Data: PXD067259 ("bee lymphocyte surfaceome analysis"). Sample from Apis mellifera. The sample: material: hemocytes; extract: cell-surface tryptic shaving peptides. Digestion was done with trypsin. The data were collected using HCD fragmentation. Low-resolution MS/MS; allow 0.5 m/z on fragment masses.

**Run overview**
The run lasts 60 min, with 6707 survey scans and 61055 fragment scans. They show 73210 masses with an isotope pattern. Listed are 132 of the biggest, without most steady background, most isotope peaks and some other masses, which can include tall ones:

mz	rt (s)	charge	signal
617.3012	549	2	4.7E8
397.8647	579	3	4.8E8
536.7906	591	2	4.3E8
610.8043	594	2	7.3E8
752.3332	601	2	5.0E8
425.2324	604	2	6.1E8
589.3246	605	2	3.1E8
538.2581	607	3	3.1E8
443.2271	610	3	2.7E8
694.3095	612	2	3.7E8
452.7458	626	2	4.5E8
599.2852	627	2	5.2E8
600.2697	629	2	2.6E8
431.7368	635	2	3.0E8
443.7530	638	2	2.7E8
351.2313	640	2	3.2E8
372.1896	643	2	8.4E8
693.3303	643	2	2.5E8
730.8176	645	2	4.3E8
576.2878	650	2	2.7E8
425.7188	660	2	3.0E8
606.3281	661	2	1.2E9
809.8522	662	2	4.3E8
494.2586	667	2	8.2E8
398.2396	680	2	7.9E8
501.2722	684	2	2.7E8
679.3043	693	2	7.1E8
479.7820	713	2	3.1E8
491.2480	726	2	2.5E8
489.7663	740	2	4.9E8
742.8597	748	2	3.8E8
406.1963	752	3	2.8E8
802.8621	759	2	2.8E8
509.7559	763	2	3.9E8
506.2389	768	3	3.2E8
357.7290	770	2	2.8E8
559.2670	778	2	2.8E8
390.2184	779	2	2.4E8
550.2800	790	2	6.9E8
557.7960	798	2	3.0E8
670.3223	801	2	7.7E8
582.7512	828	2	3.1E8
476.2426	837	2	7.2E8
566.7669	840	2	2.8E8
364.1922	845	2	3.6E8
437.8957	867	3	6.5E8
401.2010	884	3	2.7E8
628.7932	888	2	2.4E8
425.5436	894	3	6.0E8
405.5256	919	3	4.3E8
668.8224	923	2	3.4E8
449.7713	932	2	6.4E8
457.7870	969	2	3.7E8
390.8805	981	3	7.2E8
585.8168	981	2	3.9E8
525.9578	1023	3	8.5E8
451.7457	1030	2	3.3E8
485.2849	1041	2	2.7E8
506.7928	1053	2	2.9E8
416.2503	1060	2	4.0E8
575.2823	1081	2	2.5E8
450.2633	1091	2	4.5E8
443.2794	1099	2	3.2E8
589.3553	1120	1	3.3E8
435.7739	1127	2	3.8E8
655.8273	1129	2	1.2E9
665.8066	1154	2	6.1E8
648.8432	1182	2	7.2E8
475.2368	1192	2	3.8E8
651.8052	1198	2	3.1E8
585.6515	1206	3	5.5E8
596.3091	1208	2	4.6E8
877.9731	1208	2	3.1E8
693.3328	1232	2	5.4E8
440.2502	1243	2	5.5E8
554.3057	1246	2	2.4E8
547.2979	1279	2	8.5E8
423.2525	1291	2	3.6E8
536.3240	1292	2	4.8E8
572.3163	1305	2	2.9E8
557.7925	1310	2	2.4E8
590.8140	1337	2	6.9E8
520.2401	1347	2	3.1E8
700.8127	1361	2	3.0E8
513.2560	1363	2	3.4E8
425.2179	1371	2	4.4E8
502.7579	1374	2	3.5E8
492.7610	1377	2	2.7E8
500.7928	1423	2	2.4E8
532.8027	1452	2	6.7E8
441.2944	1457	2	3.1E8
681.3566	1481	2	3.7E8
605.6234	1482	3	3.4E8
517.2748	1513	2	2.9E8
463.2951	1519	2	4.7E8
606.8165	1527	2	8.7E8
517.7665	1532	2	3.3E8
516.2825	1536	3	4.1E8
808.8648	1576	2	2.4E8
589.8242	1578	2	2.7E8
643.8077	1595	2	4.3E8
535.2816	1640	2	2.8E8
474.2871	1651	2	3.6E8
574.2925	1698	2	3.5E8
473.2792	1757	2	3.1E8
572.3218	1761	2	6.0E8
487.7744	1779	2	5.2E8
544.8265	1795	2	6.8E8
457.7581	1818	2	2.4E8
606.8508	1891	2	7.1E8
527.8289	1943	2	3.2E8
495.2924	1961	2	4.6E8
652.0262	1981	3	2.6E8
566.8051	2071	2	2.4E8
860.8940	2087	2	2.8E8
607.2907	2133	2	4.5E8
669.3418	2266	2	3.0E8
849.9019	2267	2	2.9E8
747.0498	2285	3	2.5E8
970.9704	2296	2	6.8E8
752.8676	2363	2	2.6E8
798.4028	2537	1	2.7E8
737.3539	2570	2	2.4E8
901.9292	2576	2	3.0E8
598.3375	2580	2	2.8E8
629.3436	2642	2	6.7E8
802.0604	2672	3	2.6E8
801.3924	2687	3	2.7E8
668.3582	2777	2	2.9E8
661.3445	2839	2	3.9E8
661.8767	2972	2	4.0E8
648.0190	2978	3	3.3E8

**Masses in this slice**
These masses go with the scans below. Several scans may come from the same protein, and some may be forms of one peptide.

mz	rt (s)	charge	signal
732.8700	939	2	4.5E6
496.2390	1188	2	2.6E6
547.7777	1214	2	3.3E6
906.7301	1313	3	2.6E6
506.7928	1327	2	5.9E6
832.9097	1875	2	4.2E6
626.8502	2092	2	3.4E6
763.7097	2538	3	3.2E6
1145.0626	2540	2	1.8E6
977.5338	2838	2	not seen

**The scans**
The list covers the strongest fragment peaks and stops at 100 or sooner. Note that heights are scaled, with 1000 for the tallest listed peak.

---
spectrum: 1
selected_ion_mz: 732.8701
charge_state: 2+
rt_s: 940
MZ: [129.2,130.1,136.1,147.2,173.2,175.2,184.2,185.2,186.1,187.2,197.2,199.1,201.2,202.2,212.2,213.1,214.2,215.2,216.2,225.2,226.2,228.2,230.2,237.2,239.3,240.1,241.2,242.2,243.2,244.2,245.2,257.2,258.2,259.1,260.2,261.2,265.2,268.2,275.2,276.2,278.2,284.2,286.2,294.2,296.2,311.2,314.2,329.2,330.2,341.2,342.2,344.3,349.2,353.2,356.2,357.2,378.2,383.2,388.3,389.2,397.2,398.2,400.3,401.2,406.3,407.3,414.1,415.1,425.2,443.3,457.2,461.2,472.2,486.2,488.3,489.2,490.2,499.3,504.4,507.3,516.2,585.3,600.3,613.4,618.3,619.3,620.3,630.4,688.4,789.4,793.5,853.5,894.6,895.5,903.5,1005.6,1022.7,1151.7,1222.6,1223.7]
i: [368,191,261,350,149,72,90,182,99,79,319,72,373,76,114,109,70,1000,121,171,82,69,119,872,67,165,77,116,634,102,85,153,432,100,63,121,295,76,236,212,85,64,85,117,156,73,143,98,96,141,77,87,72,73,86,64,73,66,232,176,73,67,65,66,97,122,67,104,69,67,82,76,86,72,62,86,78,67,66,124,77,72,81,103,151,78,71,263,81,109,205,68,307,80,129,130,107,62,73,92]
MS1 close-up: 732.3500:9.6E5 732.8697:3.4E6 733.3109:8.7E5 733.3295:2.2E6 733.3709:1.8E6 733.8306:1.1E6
Peak labels: y1-H2O+ at 129.2; Imm-Y at 136.1; y1+ at 147.2; a2+ at 215.2; b2-H2O+ at 225.2; b2+ at 243.2; y2-H2O+ at 257.2; y2-NH3+ at 258.2; y2+ at 275.2; a3+ at 286.2; b3-H2O+ at 296.2; b3+ at 314.2; y3+ at 388.3; y6++ at 397.2; b4-H2O+ at 425.2; b4+ at 443.3; y4-NH3+ at 499.3; y4+ at 516.2; y5-NH3+ at 613.4; y5+ at 630.4; y6+ at 793.5; y7+ at 894.6; y7+ iso1 at 895.5; y8+ at 1022.7; y9+ at 1151.7; y10+ at 1222.6
Hits:
* ELAEQTYNQIQK [0.99]
Protein: ATP-dependent RNA helicase (408794, A0A7M7R4Q3)

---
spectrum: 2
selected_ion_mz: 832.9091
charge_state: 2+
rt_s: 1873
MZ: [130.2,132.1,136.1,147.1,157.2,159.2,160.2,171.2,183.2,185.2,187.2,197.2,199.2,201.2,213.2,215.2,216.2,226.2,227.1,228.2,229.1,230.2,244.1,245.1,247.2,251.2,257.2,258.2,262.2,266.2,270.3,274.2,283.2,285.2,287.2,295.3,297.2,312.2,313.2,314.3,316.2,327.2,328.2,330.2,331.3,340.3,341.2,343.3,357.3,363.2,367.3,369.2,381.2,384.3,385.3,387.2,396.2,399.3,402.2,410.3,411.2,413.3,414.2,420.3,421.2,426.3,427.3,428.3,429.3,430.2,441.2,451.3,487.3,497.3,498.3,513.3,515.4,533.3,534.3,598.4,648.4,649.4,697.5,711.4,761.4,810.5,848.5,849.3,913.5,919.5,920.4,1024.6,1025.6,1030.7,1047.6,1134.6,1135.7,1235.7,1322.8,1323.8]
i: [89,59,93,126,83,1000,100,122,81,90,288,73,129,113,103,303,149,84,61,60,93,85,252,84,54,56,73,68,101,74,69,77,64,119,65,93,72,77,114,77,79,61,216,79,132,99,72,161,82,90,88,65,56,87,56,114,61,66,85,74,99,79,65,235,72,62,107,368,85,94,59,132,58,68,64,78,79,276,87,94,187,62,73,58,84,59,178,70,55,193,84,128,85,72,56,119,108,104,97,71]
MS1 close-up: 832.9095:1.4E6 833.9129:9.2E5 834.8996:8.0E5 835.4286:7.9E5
Peak labels: y1-NH3+ at 130.2; y1+ at 147.1; b2+ at 157.2; Imm-W at 159.2; y2+ at 262.2; b3+ at 343.3; y3+ at 363.2; a4+ or y4-H2O+ at 402.2; b4-NH3+ at 413.3; y4+ at 420.3; y4+ iso1 at 421.2; b4+ at 430.2; b5-H2O+ at 513.3; y5+ at 533.3; y5+ iso1 at 534.3; y6+ at 648.4; y6+ iso1 at 649.4; y7+ at 761.4; y8+ at 848.5; y8+ iso1 at 849.3; y9+ at 919.5; y9+ iso1 at 920.4; y10-NH3+ at 1030.7; y10+ at 1047.6; y11+ at 1134.6; y11+ iso1 at 1135.7; y12+ at 1235.7; y13+ at 1322.8; y13+ iso1 at 1323.8
Hits:
* VGWSTSQASLDLGTDK [0.99]
Protein: ATP-dependent RNA helicase (408794, A0A7M7R4Q3)

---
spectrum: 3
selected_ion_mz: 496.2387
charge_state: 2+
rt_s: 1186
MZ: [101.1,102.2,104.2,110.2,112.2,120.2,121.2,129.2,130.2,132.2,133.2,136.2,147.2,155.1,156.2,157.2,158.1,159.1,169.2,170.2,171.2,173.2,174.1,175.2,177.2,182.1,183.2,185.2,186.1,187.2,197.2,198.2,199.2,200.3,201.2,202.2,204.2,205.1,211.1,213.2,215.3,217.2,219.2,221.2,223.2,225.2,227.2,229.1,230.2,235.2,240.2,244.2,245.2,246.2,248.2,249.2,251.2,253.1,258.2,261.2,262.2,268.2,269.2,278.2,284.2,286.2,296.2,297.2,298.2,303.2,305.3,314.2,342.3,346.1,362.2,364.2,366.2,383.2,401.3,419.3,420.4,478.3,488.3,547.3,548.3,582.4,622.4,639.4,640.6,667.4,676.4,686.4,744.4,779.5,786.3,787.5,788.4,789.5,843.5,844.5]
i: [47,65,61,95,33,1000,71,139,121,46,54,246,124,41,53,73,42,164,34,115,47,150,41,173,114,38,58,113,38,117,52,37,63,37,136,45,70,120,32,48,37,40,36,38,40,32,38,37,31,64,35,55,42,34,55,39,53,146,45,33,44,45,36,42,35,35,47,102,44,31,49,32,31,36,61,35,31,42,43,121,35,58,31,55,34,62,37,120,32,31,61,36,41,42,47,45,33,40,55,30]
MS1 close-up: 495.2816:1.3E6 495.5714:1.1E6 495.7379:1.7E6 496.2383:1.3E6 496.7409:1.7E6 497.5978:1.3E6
Peak labels: y1-H2O+ at 129.2; Imm-Y at 136.2; y1+ at 147.2; a2+ at 177.2; b2-H2O+ or y2-NH3+ at 187.2; y5-H2O++ at 201.2; y2+ at 204.2; b2+ at 205.1; y3+ at 305.3; y4+ at 362.2; y5-H2O+ at 401.3; y5+ at 419.3; y5+ iso1 at 420.4; y6+ at 582.4; y7-NH3+ at 622.4; y7+ at 639.4; y7+ iso1 at 640.6; b7+ at 686.4; y9+ at 843.5
Hits:
* FGFGYGGTGK with an M+1 precursor [0.99]
Protein: ATP-dependent RNA helicase (408794, A0A7M7R4Q3)

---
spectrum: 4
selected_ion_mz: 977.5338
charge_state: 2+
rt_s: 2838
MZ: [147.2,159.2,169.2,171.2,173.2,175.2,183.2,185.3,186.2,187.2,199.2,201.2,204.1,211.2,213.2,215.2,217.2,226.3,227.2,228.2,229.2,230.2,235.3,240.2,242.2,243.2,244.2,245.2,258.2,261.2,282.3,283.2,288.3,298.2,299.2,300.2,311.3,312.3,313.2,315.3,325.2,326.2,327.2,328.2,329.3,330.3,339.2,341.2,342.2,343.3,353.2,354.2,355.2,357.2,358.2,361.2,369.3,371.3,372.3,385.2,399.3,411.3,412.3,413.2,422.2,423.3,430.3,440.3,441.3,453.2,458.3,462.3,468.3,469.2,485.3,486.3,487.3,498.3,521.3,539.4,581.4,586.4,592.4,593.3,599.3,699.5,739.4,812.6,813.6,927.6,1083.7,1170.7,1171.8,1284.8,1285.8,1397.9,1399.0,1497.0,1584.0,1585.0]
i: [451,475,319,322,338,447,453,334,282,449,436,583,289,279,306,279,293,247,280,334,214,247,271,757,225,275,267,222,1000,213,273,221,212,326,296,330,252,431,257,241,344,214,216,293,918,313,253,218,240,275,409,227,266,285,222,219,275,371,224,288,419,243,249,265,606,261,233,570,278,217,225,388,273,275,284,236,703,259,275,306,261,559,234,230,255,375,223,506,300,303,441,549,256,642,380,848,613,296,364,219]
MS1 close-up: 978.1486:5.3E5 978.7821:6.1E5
Peak labels: y1+ at 175.2; y2-NH3+ at 215.2; a2+ at 230.2; b2-H2O+ at 240.2; b2+ at 258.2; y3-H2O+ at 311.3; y3+ at 329.3; a3+ at 343.3; b3-H2O+ at 353.2; b3+ at 371.3; y4-H2O+ at 412.3; y4+ at 430.3; b4-H2O+ at 440.3; b4+ at 458.3; y5+ at 487.3; b5-H2O+ at 539.4; y6+ at 586.4; y7+ at 699.5; y8+ at 812.6; y8+ iso1 at 813.6; y9+ at 927.6; y11+ at 1083.7; y12+ at 1170.7; y12+ iso1 at 1171.8; y13+ at 1284.8; y13+ iso1 at 1285.8; y14+ at 1397.9; y14+ iso1 at 1399.0; y15+ at 1497.0; y16+ at 1584.0; y16+ iso1 at 1585.0
Hits:
* EQISVLNSGVDIIVGTPGR [0.99]
Protein: ATP-dependent RNA helicase (408794, A0A7M7R4Q3)

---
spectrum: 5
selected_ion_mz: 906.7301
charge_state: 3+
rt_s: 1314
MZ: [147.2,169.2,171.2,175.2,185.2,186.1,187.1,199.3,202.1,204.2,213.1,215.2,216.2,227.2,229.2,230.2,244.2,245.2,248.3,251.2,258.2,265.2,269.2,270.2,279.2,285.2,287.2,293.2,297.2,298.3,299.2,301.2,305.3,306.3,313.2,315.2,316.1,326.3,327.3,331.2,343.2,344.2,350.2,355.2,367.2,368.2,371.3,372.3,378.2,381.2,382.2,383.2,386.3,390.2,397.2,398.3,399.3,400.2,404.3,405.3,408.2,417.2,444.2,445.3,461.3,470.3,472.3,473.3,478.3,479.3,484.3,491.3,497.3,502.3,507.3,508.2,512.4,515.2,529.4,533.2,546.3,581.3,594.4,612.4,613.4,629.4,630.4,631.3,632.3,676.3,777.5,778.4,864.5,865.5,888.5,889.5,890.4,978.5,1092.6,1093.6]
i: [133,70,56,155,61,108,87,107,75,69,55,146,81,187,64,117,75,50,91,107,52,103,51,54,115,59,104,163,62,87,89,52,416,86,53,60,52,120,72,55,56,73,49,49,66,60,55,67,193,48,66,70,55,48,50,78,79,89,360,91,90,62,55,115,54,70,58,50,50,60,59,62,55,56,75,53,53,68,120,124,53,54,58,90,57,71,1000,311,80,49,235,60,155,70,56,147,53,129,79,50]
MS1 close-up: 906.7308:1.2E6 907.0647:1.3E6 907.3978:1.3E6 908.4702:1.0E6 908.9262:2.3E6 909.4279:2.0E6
Peak labels: y1+ at 147.2; b2+ at 215.2; y2-H2O+ at 230.2; y2+ at 248.3; y3-H2O+ at 287.2; y3+ at 305.3; a3+ at 350.2; b3+ at 378.2; y4-H2O+ at 386.3; y4+ at 404.3; y4+ iso1 at 405.3; b4+ at 507.3; y5+ at 533.2; b5-H2O+ at 546.3; y6-H2O+ at 612.4; y6+ at 630.4; y6+ iso1 at 631.3; y7+ at 777.5; y7+ iso1 at 778.4; y8+ at 864.5; y8+ iso1 at 865.5; y9+ at 978.5; y10+ at 1092.6
Hits:
* VDYEGQTSNSTNDNTNNSFPEVGTK [0.99]
Protein: Mitotic spindle assembly checkpoint protein MAD2A (102656337, A0A7M7GTW1)

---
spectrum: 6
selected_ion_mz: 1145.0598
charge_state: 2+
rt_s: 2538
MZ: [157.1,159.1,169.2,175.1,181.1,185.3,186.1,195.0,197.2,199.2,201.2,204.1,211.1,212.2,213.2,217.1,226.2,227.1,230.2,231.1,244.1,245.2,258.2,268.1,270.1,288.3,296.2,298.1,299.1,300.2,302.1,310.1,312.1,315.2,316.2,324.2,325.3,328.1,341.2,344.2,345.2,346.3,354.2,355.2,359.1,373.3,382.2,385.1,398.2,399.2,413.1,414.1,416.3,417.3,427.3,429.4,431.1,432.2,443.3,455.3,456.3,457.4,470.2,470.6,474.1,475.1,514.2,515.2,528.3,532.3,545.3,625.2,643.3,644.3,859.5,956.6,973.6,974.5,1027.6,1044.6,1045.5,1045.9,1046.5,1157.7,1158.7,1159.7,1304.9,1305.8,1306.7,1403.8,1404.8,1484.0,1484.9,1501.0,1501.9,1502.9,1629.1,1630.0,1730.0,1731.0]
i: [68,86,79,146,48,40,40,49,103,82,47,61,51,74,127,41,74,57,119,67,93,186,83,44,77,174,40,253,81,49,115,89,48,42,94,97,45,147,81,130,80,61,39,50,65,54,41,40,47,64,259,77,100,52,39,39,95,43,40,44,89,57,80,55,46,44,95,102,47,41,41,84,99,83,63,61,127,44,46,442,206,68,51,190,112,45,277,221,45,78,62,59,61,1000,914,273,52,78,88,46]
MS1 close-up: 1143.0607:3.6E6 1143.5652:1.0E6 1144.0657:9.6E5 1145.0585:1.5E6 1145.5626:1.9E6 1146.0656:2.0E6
Peak labels: y1-H2O+ at 157.1; Imm-W at 159.1; y1+ at 175.1; y2+ or a2+ at 288.3; b2-H2O+ at 298.1; b2+ at 316.2; b3-H2O+ at 413.1; b3-H2O+ iso1 at 414.1; y3+ at 416.3; b3+ at 431.1; y4+ at 515.2; a4+ at 532.3; b5-H2O+ at 643.3; y7+ at 859.5; y8-NH3+ at 956.6; y8+ at 973.6; y8+ iso1 at 974.5; y9-NH3+ at 1027.6; y9+ at 1044.6; y9+ iso1 at 1045.5; y10+ at 1157.7; y10+ iso1 at 1158.7; y11+ at 1304.9; y11+ iso1 at 1305.8; y12+ at 1403.8; y12+ iso1 at 1404.8; y13-NH3+ at 1484.0; y13-NH3+ iso1 at 1484.9; y13+ at 1501.0; y13+ iso1 at 1501.9; y14+ at 1629.1; y15+ at 1730.0; y15+ iso1 at 1731.0
Hits:
* EWDETQPVFIANSQEVQLR [0.99]
Protein: Mitotic spindle assembly checkpoint protein MAD2A (102656337, A0A7M7GTW1)

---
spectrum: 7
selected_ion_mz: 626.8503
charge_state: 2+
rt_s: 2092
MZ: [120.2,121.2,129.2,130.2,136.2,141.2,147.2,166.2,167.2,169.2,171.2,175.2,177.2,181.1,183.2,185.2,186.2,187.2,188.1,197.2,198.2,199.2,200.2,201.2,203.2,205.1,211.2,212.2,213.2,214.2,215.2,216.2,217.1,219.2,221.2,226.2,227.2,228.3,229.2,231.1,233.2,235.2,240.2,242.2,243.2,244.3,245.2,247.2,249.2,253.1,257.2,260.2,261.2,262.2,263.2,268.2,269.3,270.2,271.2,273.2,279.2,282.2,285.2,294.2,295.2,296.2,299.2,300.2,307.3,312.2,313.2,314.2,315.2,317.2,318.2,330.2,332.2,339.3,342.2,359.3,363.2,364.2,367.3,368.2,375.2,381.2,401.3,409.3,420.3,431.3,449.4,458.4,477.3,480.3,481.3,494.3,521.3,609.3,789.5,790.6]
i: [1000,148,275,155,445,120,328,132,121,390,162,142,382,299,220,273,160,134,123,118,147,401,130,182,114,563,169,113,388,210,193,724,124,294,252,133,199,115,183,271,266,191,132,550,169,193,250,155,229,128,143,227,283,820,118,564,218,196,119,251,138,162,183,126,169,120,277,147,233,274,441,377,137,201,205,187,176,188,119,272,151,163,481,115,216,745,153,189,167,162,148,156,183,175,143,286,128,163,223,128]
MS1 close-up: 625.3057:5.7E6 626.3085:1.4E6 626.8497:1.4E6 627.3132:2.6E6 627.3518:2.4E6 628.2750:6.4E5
Peak labels: Imm-F at 120.2; y1-H2O+ at 129.2; Imm-Y at 136.2; y1+ at 147.2; b2-H2O+ at 198.2; b2-NH3+ at 199.2; b2+ at 216.2; y2-H2O+ at 242.2; y2+ at 260.2; b3-H2O+ at 299.2; b3+ at 317.2; y3+ at 359.3; y4+ at 458.4; y7+ at 789.5; y7+ iso1 at 790.6
Hits:
* SQTFYPAVVLK [0.99]
Protein: ATP-dependent RNA helicase (408794, A0A7M7R4Q3)

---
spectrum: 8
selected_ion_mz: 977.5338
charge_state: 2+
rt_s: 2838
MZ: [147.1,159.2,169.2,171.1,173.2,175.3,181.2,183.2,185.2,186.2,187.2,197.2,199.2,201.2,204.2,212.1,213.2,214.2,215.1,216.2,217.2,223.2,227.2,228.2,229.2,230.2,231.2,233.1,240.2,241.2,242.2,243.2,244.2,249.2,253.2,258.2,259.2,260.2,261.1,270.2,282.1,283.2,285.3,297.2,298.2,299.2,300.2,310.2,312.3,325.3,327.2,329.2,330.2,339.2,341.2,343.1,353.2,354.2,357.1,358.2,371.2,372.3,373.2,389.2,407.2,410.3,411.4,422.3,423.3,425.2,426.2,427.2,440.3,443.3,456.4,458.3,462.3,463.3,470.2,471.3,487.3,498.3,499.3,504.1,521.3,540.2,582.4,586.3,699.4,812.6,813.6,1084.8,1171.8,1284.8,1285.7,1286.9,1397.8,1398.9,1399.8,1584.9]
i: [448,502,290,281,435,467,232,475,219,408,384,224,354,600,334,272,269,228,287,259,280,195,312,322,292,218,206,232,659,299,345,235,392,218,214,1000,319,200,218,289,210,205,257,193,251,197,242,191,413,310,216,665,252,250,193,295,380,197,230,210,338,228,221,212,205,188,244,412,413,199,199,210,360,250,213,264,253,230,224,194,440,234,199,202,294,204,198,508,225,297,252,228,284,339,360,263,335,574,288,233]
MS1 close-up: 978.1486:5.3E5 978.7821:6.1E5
The same precursor as scan 4 and at about the same time. The peaks in common include scan 4's y1+, y3+, y5+, y6+, y7+, y8+, y13+ and y14+.
Peak labels: y1+ at 175.3; y2-NH3+ at 215.1; b2-H2O+ at 240.2; b2+ at 258.2; y3-NH3+ at 312.3; y3+ at 329.2; b3-H2O+ at 353.2; b3+ at 371.2; b4-H2O+ at 440.3; b4+ at 458.3; y5-NH3+ at 470.2; y5+ at 487.3; y6+ at 586.3; y7+ at 699.4; y8+ at 812.6; y13+ at 1284.8; y14+ at 1397.8
Hits:
* EQISVLNSGVDIIVGTPGR [0.99]
Protein: ATP-dependent RNA helicase (408794, A0A7M7R4Q3)

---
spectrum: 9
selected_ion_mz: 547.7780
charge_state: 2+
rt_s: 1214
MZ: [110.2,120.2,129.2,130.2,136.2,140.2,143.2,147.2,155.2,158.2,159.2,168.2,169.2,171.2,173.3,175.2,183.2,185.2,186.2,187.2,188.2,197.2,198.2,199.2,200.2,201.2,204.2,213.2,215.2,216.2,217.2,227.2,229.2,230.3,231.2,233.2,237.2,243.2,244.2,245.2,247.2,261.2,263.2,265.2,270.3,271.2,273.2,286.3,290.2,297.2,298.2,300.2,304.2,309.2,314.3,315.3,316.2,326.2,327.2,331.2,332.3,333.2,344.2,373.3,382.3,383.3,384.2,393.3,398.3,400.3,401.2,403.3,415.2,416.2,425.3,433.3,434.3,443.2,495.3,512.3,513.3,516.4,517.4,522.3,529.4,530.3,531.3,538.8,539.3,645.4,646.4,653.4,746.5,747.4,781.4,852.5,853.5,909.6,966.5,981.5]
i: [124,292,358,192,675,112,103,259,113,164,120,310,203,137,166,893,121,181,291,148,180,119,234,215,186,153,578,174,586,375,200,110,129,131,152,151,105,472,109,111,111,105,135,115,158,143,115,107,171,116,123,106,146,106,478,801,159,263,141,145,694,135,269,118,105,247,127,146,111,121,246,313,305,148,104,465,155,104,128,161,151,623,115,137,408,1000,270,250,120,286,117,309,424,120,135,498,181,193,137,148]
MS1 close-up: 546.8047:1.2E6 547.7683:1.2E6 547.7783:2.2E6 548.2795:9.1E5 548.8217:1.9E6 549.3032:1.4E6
Peak labels: Imm-Y at 136.2; a2+ or y1-NH3+ at 158.2; b2-H2O+ at 168.2; y1+ at 175.2; b2+ at 186.2; y2-NH3+ at 273.2; y2+ at 290.2; b3-H2O+ at 331.2; b3-NH3+ at 332.3; y3+ at 403.3; y4+ at 516.4; y4+ iso1 at 517.4; p-H2O++ at 538.8; y5+ at 645.4; y5+ iso1 at 646.4; y6+ at 746.5; y6+ iso1 at 747.4; y7+ at 909.6; y8+ at 966.5
Hits:
* QGYTELIDR [0.99]
Protein: ATP-dependent RNA helicase (408794, A0A7M7R4Q3)

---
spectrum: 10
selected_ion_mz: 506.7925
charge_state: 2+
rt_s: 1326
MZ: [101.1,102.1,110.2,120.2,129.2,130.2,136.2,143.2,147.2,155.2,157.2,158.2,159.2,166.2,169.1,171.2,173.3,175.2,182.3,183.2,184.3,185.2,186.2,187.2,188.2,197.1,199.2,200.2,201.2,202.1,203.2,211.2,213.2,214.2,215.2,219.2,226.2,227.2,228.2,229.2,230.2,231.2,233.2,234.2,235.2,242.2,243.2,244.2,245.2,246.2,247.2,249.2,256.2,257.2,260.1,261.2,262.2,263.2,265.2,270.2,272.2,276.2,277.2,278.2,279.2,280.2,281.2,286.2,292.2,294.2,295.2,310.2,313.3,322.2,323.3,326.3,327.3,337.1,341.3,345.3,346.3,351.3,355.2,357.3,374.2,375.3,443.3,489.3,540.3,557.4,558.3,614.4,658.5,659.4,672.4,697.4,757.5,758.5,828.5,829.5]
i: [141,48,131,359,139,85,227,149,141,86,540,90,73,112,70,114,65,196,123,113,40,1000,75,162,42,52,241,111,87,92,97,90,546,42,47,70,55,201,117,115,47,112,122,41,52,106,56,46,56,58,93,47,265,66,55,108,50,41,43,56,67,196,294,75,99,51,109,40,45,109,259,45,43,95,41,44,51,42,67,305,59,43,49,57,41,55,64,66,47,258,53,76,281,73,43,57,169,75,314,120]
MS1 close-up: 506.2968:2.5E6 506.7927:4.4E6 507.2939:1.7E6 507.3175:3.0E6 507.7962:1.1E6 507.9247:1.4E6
Peak labels: a2+ at 157.2; y1+ at 175.2; b2+ at 185.2; b3+ at 256.2; y5++ at 279.2; y3+ at 345.3; y4-NH3+ at 443.3; y5+ at 557.4; y5+ iso1 at 558.3; y6+ at 658.5; y6+ iso1 at 659.4; y7+ at 757.5; y7+ iso1 at 758.5; y8+ at 828.5; y8+ iso1 at 829.5
Hits:
* ALAVTPDGLR [0.99]
Protein: ATP-dependent RNA helicase (408794, A0A7M7R4Q3)

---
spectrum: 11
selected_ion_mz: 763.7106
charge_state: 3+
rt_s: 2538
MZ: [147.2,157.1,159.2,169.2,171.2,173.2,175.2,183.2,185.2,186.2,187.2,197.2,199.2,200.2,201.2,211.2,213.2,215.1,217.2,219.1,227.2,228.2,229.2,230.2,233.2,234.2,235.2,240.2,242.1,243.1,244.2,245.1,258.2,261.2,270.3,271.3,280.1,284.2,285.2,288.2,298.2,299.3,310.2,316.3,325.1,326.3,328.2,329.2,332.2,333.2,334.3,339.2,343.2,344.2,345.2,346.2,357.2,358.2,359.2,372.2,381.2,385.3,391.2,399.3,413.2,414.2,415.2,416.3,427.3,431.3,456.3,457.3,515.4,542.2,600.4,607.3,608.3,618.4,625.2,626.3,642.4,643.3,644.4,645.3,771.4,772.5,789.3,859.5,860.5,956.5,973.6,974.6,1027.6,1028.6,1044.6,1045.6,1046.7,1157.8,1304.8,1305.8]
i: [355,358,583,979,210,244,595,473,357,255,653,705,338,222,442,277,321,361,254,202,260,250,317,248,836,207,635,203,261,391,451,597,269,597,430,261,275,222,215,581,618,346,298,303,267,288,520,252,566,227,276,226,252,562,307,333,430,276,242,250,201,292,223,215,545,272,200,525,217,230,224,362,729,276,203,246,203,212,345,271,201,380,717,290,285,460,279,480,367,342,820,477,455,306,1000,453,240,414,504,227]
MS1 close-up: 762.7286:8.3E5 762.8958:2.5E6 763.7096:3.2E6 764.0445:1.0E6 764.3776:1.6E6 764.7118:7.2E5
The same neutral mass as scan 6, at another charge and at about the same time. Shared peaks include that scan's b3+, y1+, y3+, y4+, y7+, y8+, y9+ and y11+.
Peak labels: y1-H2O+ at 157.1; Imm-W at 159.2; y1+ at 175.2; y4++ at 258.2; y2-H2O+ at 270.3; y2+ or a2+ at 288.2; b2-H2O+ at 298.2; b2+ at 316.3; y3-NH3+ at 399.3; b3-H2O+ at 413.2; y3+ at 416.3; b3+ at 431.3; y4+ at 515.4; b4-H2O+ at 542.2; b5-H2O+ at 643.3; y5+ at 644.4; y5+ iso1 at 645.3; b6-H2O+ at 771.4; y6+ at 772.5; b6+ at 789.3; y7+ at 859.5; y8+ at 973.6; y8+ iso1 at 974.6; y9+ at 1044.6; y9+ iso1 at 1045.6; y11+ at 1304.8; y11+ iso1 at 1305.8
Hits:
* EWDETQPVFIANSQEVQLR [0.99]
Protein: Mitotic spindle assembly checkpoint protein MAD2A (102656337, A0A7M7GTW1)

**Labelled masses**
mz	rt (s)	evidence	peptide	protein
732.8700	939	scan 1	ELAEQTYNQIQK	ATP-dependent RNA helicase (A0A7M7R4Q3)
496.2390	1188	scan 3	FGFGYGGTGK with an M+1 precursor	ATP-dependent RNA helicase (A0A7M7R4Q3)
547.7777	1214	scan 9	QGYTELIDR	ATP-dependent RNA helicase (A0A7M7R4Q3)
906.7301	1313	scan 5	VDYEGQTSNSTNDNTNNSFPEVGTK	Mitotic spindle assembly checkpoint protein MAD2A (A0A7M7GTW1)
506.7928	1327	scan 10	ALAVTPDGLR	ATP-dependent RNA helicase (A0A7M7R4Q3)
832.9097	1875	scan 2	VGWSTSQASLDLGTDK	ATP-dependent RNA helicase (A0A7M7R4Q3)
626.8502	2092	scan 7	SQTFYPAVVLK	ATP-dependent RNA helicase (A0A7M7R4Q3)
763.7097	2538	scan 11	EWDETQPVFIANSQEVQLR	Mitotic spindle assembly checkpoint protein MAD2A (A0A7M7GTW1)
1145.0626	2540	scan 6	EWDETQPVFIANSQEVQLR	Mitotic spindle assembly checkpoint protein MAD2A (A0A7M7GTW1)
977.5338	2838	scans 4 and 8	EQISVLNSGVDIIVGTPGR	ATP-dependent RNA helicase (A0A7M7R4Q3)

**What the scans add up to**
- Scans 1, 2, 3, 4, 7, 8, 9 and 10: 7 peptides of ATP-dependent RNA helicase (408794, A0A7M7R4Q3). These scans cover residues 100-109, 147-172, 224-234, 299-310, 333-351 and 380-388 of its 733 residues.
- Scans 5, 6 and 11: 2 peptides of Mitotic spindle assembly checkpoint protein MAD2A (102656337, A0A7M7GTW1). These scans cover residues 104-128 and 175-193 of its 211 residues.